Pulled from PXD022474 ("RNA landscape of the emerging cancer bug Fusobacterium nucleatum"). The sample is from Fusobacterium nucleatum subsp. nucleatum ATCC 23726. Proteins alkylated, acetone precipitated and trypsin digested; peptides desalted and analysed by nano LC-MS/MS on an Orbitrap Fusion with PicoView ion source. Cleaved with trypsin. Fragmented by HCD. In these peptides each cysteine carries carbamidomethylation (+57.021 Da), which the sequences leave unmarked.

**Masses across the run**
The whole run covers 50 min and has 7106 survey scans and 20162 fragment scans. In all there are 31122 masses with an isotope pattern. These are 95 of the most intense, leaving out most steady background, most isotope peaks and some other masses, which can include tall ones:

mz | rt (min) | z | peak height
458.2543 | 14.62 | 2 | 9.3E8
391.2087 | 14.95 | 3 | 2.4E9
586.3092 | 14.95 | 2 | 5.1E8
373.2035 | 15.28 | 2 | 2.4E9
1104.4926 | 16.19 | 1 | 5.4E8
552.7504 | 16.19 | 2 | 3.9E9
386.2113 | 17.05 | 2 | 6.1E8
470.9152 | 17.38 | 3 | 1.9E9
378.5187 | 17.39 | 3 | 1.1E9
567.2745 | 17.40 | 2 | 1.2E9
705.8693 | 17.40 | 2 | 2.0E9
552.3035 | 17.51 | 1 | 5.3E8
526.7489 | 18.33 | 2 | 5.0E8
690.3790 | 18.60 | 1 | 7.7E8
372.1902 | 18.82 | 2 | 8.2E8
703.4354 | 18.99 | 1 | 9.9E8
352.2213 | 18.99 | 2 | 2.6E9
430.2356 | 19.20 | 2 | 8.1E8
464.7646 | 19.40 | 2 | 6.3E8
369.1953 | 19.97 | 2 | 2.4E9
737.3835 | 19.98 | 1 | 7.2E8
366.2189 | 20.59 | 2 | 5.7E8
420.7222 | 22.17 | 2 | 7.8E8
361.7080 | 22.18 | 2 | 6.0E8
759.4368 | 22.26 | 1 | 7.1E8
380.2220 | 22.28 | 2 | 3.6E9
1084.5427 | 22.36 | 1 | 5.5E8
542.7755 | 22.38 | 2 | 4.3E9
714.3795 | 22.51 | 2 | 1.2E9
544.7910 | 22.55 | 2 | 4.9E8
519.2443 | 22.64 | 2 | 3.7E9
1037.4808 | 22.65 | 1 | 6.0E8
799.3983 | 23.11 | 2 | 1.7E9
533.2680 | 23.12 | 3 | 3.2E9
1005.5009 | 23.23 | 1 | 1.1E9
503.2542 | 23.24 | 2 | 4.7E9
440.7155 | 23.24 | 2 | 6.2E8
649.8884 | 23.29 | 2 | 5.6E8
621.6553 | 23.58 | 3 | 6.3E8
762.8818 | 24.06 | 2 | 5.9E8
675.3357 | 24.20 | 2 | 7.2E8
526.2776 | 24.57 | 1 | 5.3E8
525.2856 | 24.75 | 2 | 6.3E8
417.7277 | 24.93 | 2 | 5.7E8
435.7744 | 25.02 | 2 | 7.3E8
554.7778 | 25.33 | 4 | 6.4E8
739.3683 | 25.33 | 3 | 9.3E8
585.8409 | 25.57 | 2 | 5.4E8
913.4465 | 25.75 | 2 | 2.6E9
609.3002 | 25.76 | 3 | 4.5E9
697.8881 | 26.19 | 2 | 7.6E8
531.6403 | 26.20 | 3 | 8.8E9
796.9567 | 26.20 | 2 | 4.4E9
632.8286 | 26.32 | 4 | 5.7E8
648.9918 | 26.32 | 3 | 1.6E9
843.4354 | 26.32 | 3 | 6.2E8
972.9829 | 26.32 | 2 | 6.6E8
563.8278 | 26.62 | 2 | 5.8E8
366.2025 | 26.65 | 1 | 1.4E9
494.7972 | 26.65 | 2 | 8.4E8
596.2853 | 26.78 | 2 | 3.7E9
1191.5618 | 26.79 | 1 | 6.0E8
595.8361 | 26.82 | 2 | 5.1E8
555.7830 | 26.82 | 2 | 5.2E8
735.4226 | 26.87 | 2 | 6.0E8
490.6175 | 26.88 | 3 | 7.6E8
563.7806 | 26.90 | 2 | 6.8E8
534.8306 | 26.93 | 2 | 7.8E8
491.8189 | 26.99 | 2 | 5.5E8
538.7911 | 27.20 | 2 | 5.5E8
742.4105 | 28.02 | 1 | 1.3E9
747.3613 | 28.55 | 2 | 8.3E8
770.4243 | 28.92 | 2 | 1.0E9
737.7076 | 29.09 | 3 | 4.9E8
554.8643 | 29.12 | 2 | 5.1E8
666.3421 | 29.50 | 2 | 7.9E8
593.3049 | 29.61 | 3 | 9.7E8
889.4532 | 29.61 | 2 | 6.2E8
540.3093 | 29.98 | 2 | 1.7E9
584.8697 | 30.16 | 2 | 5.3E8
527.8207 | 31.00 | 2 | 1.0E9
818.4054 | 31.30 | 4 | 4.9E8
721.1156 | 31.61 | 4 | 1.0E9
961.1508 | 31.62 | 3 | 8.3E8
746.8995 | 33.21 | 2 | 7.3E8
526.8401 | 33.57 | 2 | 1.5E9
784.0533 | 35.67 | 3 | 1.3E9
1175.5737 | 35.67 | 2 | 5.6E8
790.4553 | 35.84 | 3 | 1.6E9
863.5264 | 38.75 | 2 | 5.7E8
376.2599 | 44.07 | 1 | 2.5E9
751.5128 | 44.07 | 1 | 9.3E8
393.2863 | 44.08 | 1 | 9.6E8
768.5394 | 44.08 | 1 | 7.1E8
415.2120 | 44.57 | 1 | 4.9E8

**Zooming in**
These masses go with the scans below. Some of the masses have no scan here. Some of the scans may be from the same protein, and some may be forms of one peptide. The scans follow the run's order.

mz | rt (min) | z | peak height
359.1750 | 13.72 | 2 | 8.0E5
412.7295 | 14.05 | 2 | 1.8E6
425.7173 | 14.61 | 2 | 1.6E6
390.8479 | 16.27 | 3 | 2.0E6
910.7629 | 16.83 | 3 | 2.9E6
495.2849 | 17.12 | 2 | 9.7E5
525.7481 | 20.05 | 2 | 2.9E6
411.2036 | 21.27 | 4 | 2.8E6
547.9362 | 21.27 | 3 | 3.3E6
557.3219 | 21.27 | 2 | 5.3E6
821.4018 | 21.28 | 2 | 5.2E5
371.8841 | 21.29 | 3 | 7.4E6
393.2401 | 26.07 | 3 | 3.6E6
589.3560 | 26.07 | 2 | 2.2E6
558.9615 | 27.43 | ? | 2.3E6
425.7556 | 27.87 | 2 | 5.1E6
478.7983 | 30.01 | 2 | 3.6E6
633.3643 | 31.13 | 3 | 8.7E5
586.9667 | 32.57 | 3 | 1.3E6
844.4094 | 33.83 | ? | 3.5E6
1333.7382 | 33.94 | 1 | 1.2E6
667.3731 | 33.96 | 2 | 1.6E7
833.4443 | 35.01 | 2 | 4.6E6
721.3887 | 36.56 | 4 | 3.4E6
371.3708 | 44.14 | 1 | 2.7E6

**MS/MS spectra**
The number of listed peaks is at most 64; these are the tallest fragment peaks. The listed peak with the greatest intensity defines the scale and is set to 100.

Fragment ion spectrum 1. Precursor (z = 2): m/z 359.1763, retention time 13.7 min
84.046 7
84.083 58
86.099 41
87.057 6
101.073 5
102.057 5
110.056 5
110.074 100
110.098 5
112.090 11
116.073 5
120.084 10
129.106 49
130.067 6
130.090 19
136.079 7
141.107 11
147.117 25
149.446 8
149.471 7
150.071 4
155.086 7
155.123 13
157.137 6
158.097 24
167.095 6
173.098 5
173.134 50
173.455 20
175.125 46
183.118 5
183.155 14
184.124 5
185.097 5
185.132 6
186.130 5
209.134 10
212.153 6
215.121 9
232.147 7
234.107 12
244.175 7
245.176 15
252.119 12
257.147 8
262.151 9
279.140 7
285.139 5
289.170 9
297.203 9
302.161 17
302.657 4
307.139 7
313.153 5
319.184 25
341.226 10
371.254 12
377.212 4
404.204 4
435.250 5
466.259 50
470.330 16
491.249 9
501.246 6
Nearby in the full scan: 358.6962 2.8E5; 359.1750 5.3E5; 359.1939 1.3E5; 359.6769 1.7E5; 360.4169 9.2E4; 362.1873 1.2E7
Peak assignments: nothing assigned
Assignment: unassigned

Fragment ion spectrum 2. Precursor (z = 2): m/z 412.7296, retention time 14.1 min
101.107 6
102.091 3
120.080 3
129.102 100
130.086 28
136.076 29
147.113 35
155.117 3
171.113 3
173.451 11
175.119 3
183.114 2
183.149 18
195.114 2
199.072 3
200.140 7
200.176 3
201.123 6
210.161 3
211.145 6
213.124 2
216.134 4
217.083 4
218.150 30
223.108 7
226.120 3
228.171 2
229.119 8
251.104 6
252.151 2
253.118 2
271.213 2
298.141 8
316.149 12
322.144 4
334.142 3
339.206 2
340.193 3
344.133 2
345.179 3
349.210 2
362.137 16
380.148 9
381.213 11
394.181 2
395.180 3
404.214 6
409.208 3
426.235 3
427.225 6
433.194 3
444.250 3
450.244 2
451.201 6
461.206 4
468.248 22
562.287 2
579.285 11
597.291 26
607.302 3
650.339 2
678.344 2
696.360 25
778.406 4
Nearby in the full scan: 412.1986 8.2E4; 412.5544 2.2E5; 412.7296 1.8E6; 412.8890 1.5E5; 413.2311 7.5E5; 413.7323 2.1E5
Peak assignments: 147.11 y1 +K | 218.15 y2 +A | 381.21 y3 +Y | 468.25 y4 +S | 597.29 y5 +E | 696.36 y6 +V | 228.17 b2 +KV | 444.25 b4 +ES | 607.30 b5 +Y | 678.34 b6 +A | 129.10 y1-H2O | 130.09 y1-NH3 | 200.14 y2-H2O | 201.12 y2-NH3 | 579.29 y5-H2O | 210.16 b2-H2O | 211.15 b2-NH3 | 339.21 b3-H2O | 340.19 b3-NH3 | 426.24 b4-H2O | 427.23 b4-NH3 | 101.11 a1 | 200.18 a2 | 404.21 p-NH3^2+ | 199.07 internal-ES-H2O | 217.08 internal-ES | 223.11 internal-SY-CO | 229.12 internal-VE | 251.10 internal-SY | 298.14 internal-VES-H2O | 316.15 internal-VES | 362.14 internal-ESY-H2O | 380.15 internal-ESY | 136.08 imm. Y
Assignment: KVESYAK
Confidence: confident, 99%

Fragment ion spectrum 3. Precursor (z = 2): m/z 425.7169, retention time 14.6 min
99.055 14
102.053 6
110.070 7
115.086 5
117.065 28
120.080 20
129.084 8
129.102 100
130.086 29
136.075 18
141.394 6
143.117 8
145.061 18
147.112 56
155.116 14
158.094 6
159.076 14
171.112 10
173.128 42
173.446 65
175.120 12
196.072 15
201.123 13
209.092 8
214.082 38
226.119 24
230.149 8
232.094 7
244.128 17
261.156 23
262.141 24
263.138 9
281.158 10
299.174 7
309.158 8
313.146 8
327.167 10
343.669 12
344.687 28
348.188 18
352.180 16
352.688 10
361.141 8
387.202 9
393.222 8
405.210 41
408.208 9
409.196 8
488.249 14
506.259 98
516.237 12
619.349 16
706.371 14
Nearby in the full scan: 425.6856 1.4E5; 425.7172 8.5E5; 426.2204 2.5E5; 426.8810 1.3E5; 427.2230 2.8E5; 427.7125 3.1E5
Peak assignments: 147.11 y1 +K | 261.16 y2 +N | 348.19 y3 +S | 405.21 y4 +G | 506.26 y5 +T | 619.35 y6 +L | 706.37 y7 +S | 145.06 b2 +GS | 232.09 b3 +S | 129.10 y1-H2O | 130.09 y1-NH3 | 244.13 y2-NH3 | 387.20 y4-H2O | 488.25 y5-H2O | 344.69 y7-H2O^2+ | 214.08 b3-H2O | 327.17 b4-H2O | 117.07 a2 | 159.08 internal-TG | 173.13 internal-SL-CO | 201.12 internal-SL
Assignment: GSSLTGSNK
Confidence: confident, 99%

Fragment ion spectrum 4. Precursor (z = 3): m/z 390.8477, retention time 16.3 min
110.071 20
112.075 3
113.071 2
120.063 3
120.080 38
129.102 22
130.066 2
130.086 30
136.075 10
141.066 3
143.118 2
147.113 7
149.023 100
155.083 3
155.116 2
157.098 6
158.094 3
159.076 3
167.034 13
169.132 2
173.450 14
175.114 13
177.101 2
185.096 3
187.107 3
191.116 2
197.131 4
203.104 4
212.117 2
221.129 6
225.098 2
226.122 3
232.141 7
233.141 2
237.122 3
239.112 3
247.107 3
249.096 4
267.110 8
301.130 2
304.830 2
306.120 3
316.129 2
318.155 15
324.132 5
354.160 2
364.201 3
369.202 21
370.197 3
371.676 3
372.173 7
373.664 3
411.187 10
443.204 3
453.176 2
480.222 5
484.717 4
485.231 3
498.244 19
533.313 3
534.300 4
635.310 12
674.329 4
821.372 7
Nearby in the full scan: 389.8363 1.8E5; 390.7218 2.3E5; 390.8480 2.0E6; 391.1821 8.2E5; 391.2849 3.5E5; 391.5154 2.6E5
Peak assignments: 232.14 y2 +GR | 369.20 y3 +H | 498.24 y4 +E | 635.31 y5 +H | 318.16 y5^2+ | 821.37 y7 +GE | 411.19 y7^2+ | 484.72 y8^2+ +F | 203.10 b2 +TT | 158.09 y1-NH3 | 185.10 b2-H2O | 306.12 internal-GEH-H2O | 324.13 internal-GEH | 453.18 internal-GEHE | 110.07 imm. H | 120.08 imm. F
Assignment: TTFGEHEHGR
Confidence: confident, 99%

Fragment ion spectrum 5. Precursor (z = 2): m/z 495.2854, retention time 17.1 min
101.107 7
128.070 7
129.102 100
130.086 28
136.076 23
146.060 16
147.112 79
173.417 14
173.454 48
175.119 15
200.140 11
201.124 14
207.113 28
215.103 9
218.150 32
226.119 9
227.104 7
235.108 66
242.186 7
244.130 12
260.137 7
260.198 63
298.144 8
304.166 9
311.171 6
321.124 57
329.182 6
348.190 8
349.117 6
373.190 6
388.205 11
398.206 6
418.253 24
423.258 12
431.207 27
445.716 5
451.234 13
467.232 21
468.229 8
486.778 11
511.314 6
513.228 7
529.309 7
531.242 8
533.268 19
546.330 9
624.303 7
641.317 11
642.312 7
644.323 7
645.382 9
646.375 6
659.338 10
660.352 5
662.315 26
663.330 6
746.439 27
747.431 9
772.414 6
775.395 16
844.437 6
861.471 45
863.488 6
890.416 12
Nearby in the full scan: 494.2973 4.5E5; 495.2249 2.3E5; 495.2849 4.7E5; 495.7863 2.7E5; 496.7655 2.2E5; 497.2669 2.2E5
Peak assignments: 147.11 y1 +K | 218.15 y2 +A | 546.33 y5 +QSI | 645.38 y6 +V | 746.44 y7 +T | 861.47 y8 +D | 244.13 b2 +KD | 659.34 b6 | 772.41 b7 +I | 129.10 y1-H2O | 130.09 y1-NH3 | 200.14 y2-H2O | 201.12 y2-NH3 | 529.31 y5-NH3 | 844.44 y8-NH3 | 226.12 b2-H2O | 227.10 b2-NH3 | 641.32 b6-H2O | 642.31 b6-NH3 | 101.11 a1 | 486.78 p-NH3^2+ | 311.17 internal-TVQ-H2O | 329.18 internal-TVQ
Assignment: KDTVQSIAK
Confidence: confident, 99%

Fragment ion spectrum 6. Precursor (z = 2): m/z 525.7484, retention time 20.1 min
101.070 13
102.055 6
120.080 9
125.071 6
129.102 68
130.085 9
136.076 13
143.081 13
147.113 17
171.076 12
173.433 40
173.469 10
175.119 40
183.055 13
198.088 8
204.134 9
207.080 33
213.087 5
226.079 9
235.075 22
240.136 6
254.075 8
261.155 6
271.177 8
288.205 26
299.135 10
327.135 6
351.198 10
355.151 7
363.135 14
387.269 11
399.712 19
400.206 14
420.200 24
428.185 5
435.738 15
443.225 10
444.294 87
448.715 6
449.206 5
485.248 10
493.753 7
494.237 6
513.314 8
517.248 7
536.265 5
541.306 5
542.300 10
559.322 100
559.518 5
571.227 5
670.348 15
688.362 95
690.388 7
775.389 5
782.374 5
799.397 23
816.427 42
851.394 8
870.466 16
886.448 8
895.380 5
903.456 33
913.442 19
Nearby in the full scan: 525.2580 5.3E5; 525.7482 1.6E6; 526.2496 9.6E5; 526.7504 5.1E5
Peak assignments: nothing assigned
Assignment: none found

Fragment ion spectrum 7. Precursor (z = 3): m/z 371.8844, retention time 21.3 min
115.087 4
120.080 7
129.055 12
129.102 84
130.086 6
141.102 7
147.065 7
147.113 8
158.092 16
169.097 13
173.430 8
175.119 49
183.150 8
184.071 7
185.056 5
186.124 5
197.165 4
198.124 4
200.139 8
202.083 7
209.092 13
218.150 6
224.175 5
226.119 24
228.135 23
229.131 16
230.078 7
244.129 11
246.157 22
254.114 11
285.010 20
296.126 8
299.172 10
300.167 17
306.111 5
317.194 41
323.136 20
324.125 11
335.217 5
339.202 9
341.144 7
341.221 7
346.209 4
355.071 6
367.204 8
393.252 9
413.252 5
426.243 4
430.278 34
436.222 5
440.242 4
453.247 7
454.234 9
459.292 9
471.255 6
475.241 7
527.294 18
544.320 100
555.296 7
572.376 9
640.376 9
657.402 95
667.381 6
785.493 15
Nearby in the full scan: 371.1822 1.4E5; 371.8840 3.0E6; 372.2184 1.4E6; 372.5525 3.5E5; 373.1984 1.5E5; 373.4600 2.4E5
Peak assignments: 175.12 y1 +R | 246.16 y2 +A | 317.19 y3 +A | 430.28 y4 +L | 544.32 y5 +N | 657.40 y6 +L | 785.49 y7 +K | 393.25 y7^2+ | 158.09 y1-NH3 | 229.13 y2-NH3 | 300.17 y3-NH3 | 413.25 y4-NH3 | 527.29 y5-NH3 | 640.38 y6-NH3 | 186.12 a2 | 200.14 internal-LN-CO | 202.08 internal-ND-CO | 228.14 internal-LN | 230.08 internal-ND | 244.13 internal-DK | 299.17 internal-NLA | 341.22 internal-LNL | 471.26 internal-NDKL
Assignment: VNDKLNLAAR
Confidence: confident, 99%

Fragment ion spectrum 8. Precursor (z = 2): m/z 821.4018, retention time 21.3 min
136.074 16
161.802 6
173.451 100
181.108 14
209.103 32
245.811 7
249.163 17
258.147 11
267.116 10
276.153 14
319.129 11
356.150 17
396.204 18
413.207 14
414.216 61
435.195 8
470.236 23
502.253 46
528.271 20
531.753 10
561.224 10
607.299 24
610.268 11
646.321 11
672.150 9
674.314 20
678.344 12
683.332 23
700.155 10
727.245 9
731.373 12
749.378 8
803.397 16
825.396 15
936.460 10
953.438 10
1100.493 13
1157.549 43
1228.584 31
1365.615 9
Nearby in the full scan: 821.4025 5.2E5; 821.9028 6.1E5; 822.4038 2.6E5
Peak assignments: 276.15 y2 +EK | 413.21 y3 +H | 470.24 y4 +G | 607.30 y5 +H | 678.34 y6 +A | 825.40 y7 +F | 1157.55 y10 +GFQ | 1228.58 y11 +A | 683.33 y12^2+ +H | 414.22 b3 +YLH | 258.15 y2-H2O | 674.31 y12-H2O^2+ | 396.20 b3-H2O | 249.16 a2 | 181.11 internal-HA-CO | 209.10 internal-HA | 136.07 imm. Y
Assignment: YLHAGFQFAHGHEK
Confidence: confident, 99%

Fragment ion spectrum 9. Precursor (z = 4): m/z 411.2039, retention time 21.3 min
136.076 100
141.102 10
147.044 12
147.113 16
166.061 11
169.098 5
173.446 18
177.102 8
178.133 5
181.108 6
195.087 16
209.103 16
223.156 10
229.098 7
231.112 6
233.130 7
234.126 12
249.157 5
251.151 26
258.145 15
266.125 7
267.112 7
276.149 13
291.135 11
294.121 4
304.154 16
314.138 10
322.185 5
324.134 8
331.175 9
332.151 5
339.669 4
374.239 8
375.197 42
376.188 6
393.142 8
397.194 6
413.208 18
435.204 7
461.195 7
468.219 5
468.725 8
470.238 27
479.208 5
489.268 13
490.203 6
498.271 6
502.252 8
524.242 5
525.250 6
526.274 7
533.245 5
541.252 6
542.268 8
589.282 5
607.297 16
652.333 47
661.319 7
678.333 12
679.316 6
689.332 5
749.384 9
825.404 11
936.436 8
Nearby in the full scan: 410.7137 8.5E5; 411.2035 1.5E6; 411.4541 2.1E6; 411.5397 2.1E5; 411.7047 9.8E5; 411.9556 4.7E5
Same neutral mass as scan 8, at another charge and at about the same time. The peaks in common include scan 8's y3, y4, y5, y6 and y7.
Peak assignments: 147.11 y1 +K | 413.21 y3 +HE | 470.24 y4 +G | 607.30 y5 +H | 304.15 y5^2+ | 678.33 y6 +A | 339.67 y6^2+ | 825.40 y7 +F | 542.27 b5 | 689.33 b6 +F | 258.15 y2-H2O | 589.28 y5-H2O | 936.44 y8-NH3 | 468.22 y8-H2O^2+ | 468.73 y8-NH3^2+ | 234.13 b4-H2O^2+ | 249.16 a2 | 266.13 internal-HAG | 322.19 internal-LHA | 136.08 imm. Y
Assignment: YLHAGFQFAHGHEK
Confidence: confident, 99%

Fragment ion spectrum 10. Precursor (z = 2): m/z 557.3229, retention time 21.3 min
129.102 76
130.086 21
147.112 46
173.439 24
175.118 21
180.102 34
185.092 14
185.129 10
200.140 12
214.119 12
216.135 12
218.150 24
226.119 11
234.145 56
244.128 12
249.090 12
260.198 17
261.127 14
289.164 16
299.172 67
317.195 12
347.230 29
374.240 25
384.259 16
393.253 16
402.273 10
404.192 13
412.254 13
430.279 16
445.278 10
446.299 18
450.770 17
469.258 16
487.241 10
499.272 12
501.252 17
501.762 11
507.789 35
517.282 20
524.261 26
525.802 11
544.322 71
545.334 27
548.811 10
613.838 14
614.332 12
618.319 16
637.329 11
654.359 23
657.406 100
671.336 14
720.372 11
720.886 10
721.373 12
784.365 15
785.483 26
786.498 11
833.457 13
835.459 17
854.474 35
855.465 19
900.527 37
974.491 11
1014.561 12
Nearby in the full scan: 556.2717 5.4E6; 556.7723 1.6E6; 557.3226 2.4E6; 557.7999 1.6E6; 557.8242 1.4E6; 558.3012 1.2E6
The same neutral mass as scan 7, at another charge and at about the same time. Shared peaks include scan 7's y1, y3, y4, y5, y6 and y7^2+.
Peak assignments: 175.12 y1 +R | 317.20 y3 +AA | 430.28 y4 +L | 544.32 y5 +N | 657.41 y6 +L | 393.25 y7^2+ +K | 900.53 y8 +D | 450.77 y8^2+ | 1014.56 y9 +N | 507.79 y9^2+ | 214.12 b2 +VN | 499.27 y9-NH3^2+ | 548.81 p-NH3^2+ | 299.17 internal-NLA | 412.25 internal-LNLA
Assignment: VNDKLNLAAR
Confidence: confident, 99%
Apparently also in the isolation window: IM(ox)SLHDAIAK, charge 2, m/z 557.80; its peaks: 147.11 y1 | 218.15 y2 | 261.13 b2 | 402.27 y4 | 654.36 y6 | 784.37 b7 | 854.47 y8

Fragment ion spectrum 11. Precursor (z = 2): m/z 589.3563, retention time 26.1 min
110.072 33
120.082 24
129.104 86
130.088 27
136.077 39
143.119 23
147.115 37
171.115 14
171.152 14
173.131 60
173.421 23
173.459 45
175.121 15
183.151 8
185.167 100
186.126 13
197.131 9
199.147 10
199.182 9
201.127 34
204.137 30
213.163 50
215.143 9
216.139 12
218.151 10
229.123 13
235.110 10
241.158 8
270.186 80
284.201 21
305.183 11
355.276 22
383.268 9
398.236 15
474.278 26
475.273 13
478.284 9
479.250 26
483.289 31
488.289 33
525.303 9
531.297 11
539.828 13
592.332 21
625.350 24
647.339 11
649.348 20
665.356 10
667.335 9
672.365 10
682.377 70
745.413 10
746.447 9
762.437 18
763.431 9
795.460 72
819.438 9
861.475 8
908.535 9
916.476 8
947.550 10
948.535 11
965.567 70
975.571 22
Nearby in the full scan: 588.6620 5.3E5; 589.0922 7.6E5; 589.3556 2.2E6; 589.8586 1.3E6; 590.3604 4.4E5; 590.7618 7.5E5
Peak assignments: 147.12 y1 +K | 204.14 y2 +G | 488.29 y5 +GNI | 625.35 y6 +H | 682.38 y7 +G | 795.46 y8 +L | 398.24 y8^2+ | 908.54 y9 +I | 965.57 y10 +G | 483.29 y10^2+ | 539.83 y11^2+ +L | 213.16 b2 +VL | 270.19 b3 +G | 383.27 b4 +I | 129.10 y1-H2O | 130.09 y1-NH3 | 186.13 y2-H2O | 665.36 y7-NH3 | 948.54 y10-NH3 | 185.17 a2 | 355.28 a4 | 143.12 internal-LG-CO | 171.12 internal-LG | 284.20 internal-LGI | 110.07 imm. H
Assignment: VLGILGHGNIGK
Confidence: confident, 99%

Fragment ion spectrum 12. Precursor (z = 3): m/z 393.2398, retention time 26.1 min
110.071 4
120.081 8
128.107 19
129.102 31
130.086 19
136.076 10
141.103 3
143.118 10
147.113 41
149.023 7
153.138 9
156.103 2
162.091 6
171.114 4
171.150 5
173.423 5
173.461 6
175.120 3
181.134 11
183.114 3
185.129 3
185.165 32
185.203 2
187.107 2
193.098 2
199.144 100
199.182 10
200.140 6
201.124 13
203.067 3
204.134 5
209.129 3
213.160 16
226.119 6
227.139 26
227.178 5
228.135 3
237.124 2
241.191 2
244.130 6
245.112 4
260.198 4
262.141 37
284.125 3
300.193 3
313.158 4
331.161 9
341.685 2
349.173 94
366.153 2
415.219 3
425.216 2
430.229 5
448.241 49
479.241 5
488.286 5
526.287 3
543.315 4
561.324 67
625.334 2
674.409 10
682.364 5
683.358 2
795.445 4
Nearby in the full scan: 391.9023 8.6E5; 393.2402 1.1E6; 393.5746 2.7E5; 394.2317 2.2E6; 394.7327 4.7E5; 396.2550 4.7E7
Same neutral mass as scan 11, at another charge and at about the same time. Recurring here: that scan's b2, y1, y2, y5, y7 and y8.
Peak assignments: 147.11 y1 +K | 204.13 y2 +G | 488.29 y5 +GNI | 625.33 y6 +H | 682.36 y7 +G | 341.69 y7^2+ | 795.45 y8 +L | 213.16 b2 +VL | 129.10 y1-H2O | 130.09 y1-NH3 | 187.11 y2-NH3 | 300.19 y3-NH3 | 185.17 a2 | 110.07 imm. H
Assignment: VLGILGHGNIGK
Confidence: confident, 99%

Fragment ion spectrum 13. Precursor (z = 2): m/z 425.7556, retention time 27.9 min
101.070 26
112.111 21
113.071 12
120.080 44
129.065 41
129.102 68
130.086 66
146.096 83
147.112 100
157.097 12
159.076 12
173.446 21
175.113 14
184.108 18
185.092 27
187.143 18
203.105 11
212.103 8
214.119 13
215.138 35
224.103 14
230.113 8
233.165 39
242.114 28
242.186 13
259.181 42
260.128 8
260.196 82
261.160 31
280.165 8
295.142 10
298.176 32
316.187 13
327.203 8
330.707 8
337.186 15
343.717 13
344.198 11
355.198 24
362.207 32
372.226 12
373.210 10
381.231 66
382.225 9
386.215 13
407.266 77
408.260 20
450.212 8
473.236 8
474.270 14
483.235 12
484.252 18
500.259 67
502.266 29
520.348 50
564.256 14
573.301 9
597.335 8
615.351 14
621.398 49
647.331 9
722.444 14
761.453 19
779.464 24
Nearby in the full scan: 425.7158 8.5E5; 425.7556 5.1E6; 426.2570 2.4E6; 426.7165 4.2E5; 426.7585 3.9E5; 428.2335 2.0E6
Peak assignments: 147.11 y1 +K | 260.20 y2 +L | 407.27 y3 +F | 520.35 y4 +L | 621.40 y5 +T | 722.44 y6 +T | 779.46 y7 +G | 129.07 b2 +AG | 230.11 b3 +T | 129.10 y1-H2O | 130.09 y1-NH3 | 242.19 y2-H2O | 761.45 y7-H2O | 381.23 y7-H2O^2+ | 212.10 b3-H2O | 573.30 b6-H2O | 101.07 a2 | 159.08 internal-GT | 187.14 internal-TL-CO | 215.14 internal-TL | 233.17 internal-LF-CO | 261.16 internal-LF | 298.18 internal-TTL-H2O | 316.19 internal-TTL | 344.20 internal-TLF-H2O | 362.21 internal-TLF | 373.21 internal-GTTL | 120.08 imm. F
Assignment: AGTTLFLK
Confidence: confident, 99%

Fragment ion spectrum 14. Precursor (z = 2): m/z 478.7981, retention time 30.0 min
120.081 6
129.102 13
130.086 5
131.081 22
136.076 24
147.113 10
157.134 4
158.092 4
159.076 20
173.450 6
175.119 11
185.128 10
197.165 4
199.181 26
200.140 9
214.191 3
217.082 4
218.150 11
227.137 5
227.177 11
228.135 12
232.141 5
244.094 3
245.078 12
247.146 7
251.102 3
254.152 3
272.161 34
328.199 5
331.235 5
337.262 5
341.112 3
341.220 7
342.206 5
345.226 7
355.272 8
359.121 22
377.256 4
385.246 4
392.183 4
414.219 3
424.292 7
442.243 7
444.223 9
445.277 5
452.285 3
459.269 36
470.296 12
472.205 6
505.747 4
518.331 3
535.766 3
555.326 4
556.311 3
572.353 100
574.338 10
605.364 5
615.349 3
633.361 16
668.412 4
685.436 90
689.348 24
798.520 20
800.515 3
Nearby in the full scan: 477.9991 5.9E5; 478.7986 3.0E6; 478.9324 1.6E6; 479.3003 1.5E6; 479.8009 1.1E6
Peak assignments: 175.12 y1 +R | 232.14 y2 +G | 345.23 y3 +L | 459.27 y4 +N | 572.35 y5 +L | 685.44 y6 +I | 798.52 y7 +I | 159.08 b2 +SA | 272.16 b3 +I | 385.25 b4 +I | 158.09 y1-NH3 | 328.20 y3-NH3 | 442.24 y4-NH3 | 555.33 y5-NH3 | 668.41 y6-NH3 | 254.15 b3-H2O | 131.08 a2 | 157.13 internal-AI-CO | 185.13 internal-AI | 199.18 internal-II-CO | 200.14 internal-LN-CO | 227.18 internal-II | 228.14 internal-LN | 341.22 internal-ILN
Assignment: SAIILNLGR
Confidence: confident, 99%

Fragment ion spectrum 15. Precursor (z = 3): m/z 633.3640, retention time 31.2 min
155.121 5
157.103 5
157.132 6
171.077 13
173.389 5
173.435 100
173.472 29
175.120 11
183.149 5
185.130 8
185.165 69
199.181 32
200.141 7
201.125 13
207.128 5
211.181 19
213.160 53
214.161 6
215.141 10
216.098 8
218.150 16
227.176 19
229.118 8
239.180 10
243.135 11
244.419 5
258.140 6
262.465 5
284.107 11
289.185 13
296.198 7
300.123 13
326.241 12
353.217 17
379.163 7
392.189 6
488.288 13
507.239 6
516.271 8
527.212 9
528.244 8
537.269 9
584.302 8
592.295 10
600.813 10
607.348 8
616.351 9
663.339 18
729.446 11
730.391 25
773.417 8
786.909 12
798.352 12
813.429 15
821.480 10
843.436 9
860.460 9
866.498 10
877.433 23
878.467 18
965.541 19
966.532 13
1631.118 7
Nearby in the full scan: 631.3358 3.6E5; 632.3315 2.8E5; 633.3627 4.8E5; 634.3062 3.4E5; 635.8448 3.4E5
Peak assignments: 218.15 y2 +AK | 289.19 y3 +A | 616.35 y6 +DLV | 729.45 y7 +I | 866.50 y8 +H | 600.81 y11^2+ +GYN | 730.39 y14^2+ +TGT | 786.91 y15^2+ +L | 213.16 b2 +LV | 326.24 b3 +L | 201.13 y2-NH3 | 592.30 y11-NH3^2+ | 185.17 a2 | 216.10 internal-GTG | 214.16 b2 isotope
Assignment: LVLLTGTGYNHIDLVAAK
Confidence: fairly confident, 90%

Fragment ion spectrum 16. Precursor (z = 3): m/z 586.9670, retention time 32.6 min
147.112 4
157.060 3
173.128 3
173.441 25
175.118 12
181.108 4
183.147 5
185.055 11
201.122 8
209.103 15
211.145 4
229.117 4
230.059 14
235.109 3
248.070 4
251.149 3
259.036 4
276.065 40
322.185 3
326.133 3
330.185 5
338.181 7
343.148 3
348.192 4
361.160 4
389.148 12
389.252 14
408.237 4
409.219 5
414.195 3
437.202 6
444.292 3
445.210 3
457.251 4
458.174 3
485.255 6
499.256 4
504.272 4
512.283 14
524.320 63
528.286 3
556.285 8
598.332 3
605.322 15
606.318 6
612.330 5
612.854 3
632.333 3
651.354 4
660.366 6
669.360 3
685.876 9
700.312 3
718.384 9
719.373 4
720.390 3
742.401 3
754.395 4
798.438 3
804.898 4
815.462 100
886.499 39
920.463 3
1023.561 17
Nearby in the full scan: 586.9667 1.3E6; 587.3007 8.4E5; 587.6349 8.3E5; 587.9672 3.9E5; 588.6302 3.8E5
Peak assignments: 175.12 y1 +R | 389.25 y3 +LT | 504.27 y4 +D | 605.32 y5 +T | 815.46 y7 +PL | 408.24 y7^2+ | 886.50 y8 +A | 1023.56 y9 +H | 512.28 y9^2+ | 612.33 y11^2+ +SI | 685.88 y12^2+ +F | 276.07 b2 +CD | 389.15 b3 +I | 437.20 b7^2+ | 798.44 y7-NH3 | 248.07 a2 | 361.16 a3 | 173.13 internal-SI-CO | 181.11 internal-HA-CO | 183.15 internal-PL-CO | 201.12 internal-SI | 209.10 internal-HA | 211.15 internal-PL | 229.12 internal-DI | 235.11 internal-FS | 251.15 internal-IH | 322.19 internal-IHA | 338.18 internal-SIH | 348.19 internal-IFS | 409.22 internal-SIHA
Assignment: CDIFSIHAPLTDLTR
Confidence: confident, 99%

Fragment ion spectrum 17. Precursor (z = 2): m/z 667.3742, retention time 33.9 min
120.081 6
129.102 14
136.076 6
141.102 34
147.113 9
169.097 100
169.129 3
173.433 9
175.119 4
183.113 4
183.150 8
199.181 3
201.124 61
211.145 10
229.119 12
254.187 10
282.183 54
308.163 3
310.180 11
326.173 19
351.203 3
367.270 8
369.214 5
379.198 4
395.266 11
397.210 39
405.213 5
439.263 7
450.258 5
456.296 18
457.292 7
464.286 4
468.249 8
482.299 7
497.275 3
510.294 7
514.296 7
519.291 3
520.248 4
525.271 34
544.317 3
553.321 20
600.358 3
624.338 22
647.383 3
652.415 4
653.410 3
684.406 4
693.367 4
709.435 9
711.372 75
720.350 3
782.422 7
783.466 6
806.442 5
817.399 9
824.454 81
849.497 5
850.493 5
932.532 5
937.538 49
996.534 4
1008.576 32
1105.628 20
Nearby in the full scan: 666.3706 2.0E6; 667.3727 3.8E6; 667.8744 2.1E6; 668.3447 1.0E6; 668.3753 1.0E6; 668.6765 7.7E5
Peak assignments: 147.11 y1 +K | 310.18 y2 +Y | 468.25 y4 +AS | 525.27 y5 +G | 624.34 y6 +V | 711.37 y7 +S | 824.45 y8 +L | 1008.58 y10 +AI | 1105.63 y11 +P | 553.32 y11^2+ | 229.12 b2 +DL | 326.17 b3 +P | 397.21 b4 +A | 510.29 b5 +I | 937.54 b10 | 129.10 y1-H2O | 693.37 y7-H2O | 806.44 y8-H2O | 544.32 y11-H2O^2+ | 308.16 b3-H2O | 379.20 b4-H2O | 201.12 a2 | 369.21 a4 | 482.30 a5 | 141.10 internal-PA-CO | 169.10 internal-PA | 183.15 internal-LP-CO | 211.15 internal-LP | 282.18 internal-LPA | 395.27 internal-LPAI | 136.08 imm. Y
Assignment: DLPAILSVGASYK
Confidence: confident, 99%

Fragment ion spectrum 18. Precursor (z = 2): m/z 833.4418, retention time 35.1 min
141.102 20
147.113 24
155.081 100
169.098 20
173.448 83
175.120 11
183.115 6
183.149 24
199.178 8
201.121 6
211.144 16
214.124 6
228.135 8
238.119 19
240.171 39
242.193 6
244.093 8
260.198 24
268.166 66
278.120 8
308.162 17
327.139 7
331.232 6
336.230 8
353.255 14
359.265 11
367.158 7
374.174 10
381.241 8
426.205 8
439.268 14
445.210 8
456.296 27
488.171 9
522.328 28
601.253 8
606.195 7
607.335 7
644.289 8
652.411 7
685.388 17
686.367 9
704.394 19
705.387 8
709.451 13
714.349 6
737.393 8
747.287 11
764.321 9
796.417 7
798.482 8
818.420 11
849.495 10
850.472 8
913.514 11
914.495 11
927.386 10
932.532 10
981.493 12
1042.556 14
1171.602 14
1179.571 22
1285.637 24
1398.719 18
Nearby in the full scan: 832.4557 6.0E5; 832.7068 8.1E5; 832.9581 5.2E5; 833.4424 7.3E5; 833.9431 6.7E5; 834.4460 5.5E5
Peak assignments: 147.11 y1 +K | 260.20 y2 +L | 359.27 y3 +V | 522.33 y4 +Y | 685.39 y5 +Y | 798.48 y6 +L | 913.51 y7 +D | 1042.56 y8 +E | 1171.60 y9 +E | 1285.64 y10 +N | 1398.72 y11 +I | 155.08 b2 +GP | 268.17 b3 +I | 981.49 b9 | 796.42 y13-NH3^2+ | 240.17 a3 | 183.15 internal-PI-CO | 211.14 internal-PI | 228.14 internal-IN | 244.09 internal-NE | 426.21 internal-YYV
Assignment: GPIINEEDLYYVLK
Confidence: confident, 99%

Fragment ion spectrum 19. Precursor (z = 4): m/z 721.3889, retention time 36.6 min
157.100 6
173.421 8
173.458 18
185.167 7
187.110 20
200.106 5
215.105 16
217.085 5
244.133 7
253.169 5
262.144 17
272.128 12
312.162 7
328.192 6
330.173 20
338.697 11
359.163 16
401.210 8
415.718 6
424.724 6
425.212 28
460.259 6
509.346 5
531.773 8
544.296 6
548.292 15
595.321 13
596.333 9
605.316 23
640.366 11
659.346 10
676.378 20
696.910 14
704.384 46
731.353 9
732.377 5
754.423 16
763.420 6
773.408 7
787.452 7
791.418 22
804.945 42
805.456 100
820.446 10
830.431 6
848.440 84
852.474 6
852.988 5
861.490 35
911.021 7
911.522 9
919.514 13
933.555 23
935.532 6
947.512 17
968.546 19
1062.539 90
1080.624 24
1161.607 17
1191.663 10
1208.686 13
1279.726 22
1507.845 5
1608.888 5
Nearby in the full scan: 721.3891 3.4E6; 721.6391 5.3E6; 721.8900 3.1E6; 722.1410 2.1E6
Peak assignments: 262.14 y2 +DK | 425.21 y3 +Y | 595.32 y5 +GI | 805.46 y7 +PL | 933.56 y8 +K | 1080.62 y9 +F | 1208.69 y10 +Q | 1279.73 y11 +A | 640.37 y11^2+ | 696.91 y12^2+ +L | 1507.85 y13 +D | 754.42 y13^2+ | 1608.89 y14 +T | 804.95 y14^2+ | 861.49 y15^2+ +L | 911.02 y16^2+ +V | 968.55 y17^2+ +D | 548.29 b4 | 605.32 b5 +G | 704.38 b6 +V | 791.42 b7 +S | 848.44 b8 +G | 424.72 b8^2+ | 947.51 b9 +V | 1062.54 b10 +D | 531.77 b10^2+ | 1161.61 b11 +V | 763.42 b21^3+ | 244.13 y2-H2O | 787.45 y7-H2O | 1191.66 y10-NH3 | 596.33 y10-NH3^2+ | 253.17 b2-NH3 | 773.41 b7-H2O | 830.43 b8-H2O | 415.72 b8-H2O^2+ | 820.45 a8 | 919.51 a9 | 157.10 internal-GV | 187.11 internal-VS | 200.11 internal-AQ | 215.11 internal-VD | 217.09 internal-TD | 272.13 internal-DGV | 312.16 internal-LTD-H2O | 328.19 internal-DVL | 330.17 internal-LTD | 359.16 internal-DGVS | 401.21 internal-TDLA | 659.35 internal-PLGIYD | 911.52 y16^2+ isotope
Assignment: LRYDGVSGVDVLTDLAQFKPLGIYDK
Confidence: confident, 99%

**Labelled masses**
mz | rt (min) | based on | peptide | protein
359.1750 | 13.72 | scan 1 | unknown | -
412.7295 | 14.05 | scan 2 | KVESYAK | D-3-phosphoglycerate dehydrogenase (Q8REX0)
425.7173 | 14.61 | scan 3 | GSSLTGSNK | Outer membrane protein transport protein, Ompp1/FadL/TodX family (D5RA45)
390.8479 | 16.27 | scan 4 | TTFGEHEHGR | Outer membrane protein transport protein, Ompp1/FadL/TodX family (D5RA45)
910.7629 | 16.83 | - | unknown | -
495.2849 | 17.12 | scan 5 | KDTVQSIAK | Peptidase, M23 family (D5RBI0)
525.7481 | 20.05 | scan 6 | unknown | -
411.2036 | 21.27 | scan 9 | YLHAGFQFAHGHEK | Outer membrane protein transport protein, Ompp1/FadL/TodX family (D5RA45)
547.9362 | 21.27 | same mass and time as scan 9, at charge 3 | YLHAGFQFAHGHEK | Outer membrane protein transport protein, Ompp1/FadL/TodX family (D5RA45)
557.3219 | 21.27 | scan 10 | VNDKLNLAAR | Outer membrane protein transport protein, Ompp1/FadL/TodX family (D5RA45)
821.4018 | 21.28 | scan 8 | YLHAGFQFAHGHEK | Outer membrane protein transport protein, Ompp1/FadL/TodX family (D5RA45)
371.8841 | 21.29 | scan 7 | VNDKLNLAAR | Outer membrane protein transport protein, Ompp1/FadL/TodX family (D5RA45)
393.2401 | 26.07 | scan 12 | VLGILGHGNIGK | D-3-phosphoglycerate dehydrogenase (Q8REX0)
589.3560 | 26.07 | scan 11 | VLGILGHGNIGK | D-3-phosphoglycerate dehydrogenase (Q8REX0)
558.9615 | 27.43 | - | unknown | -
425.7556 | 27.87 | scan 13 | AGTTLFLK | Peptidase, M23 family (D5RBI0)
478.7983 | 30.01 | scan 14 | SAIILNLGR | D-3-phosphoglycerate dehydrogenase (Q8REX0)
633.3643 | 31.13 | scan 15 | LVLLTGTGYNHIDLVAAK | D-3-phosphoglycerate dehydrogenase (Q8REX0)
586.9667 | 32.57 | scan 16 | CDIFSIHAPLTDLTR | D-3-phosphoglycerate dehydrogenase (Q8REX0)
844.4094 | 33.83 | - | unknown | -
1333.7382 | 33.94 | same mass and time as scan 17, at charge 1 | DLPAILSVGASYK | Outer membrane protein transport protein, Ompp1/FadL/TodX family (D5RA45)
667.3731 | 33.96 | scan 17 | DLPAILSVGASYK | Outer membrane protein transport protein, Ompp1/FadL/TodX family (D5RA45)
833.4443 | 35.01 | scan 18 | GPIINEEDLYYVLK | D-3-phosphoglycerate dehydrogenase (Q8REX0)
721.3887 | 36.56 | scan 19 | LRYDGVSGVDVLTDLAQFKPLGIYDK | Outer membrane protein transport protein, Ompp1/FadL/TodX family (D5RA45)
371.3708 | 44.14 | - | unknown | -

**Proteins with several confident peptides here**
- Scans 2, 11, 12, 14, 15, 16 and 18: 6 peptides of D-3-phosphoglycerate dehydrogenase (FN0965, Q8REX0). These scans cover residues 72-89, 152-170, 203-217 and 231-253 of its 321 residues.
- Scans 3, 4, 7, 8, 9, 10, 17 and 19: 6 peptides of Outer membrane protein transport protein, Ompp1/FadL/TodX family (HMPREF0397_0080, D5RA45). These scans cover residues 60-73, 116-150, 275-284, 330-342 and 367-376 of its 483 residues.
- Scans 5 and 13: 2 peptides of Peptidase, M23 family (HMPREF0397_0565, D5RBI0). These scans cover residues 98-106 and 178-185 of its 372 residues.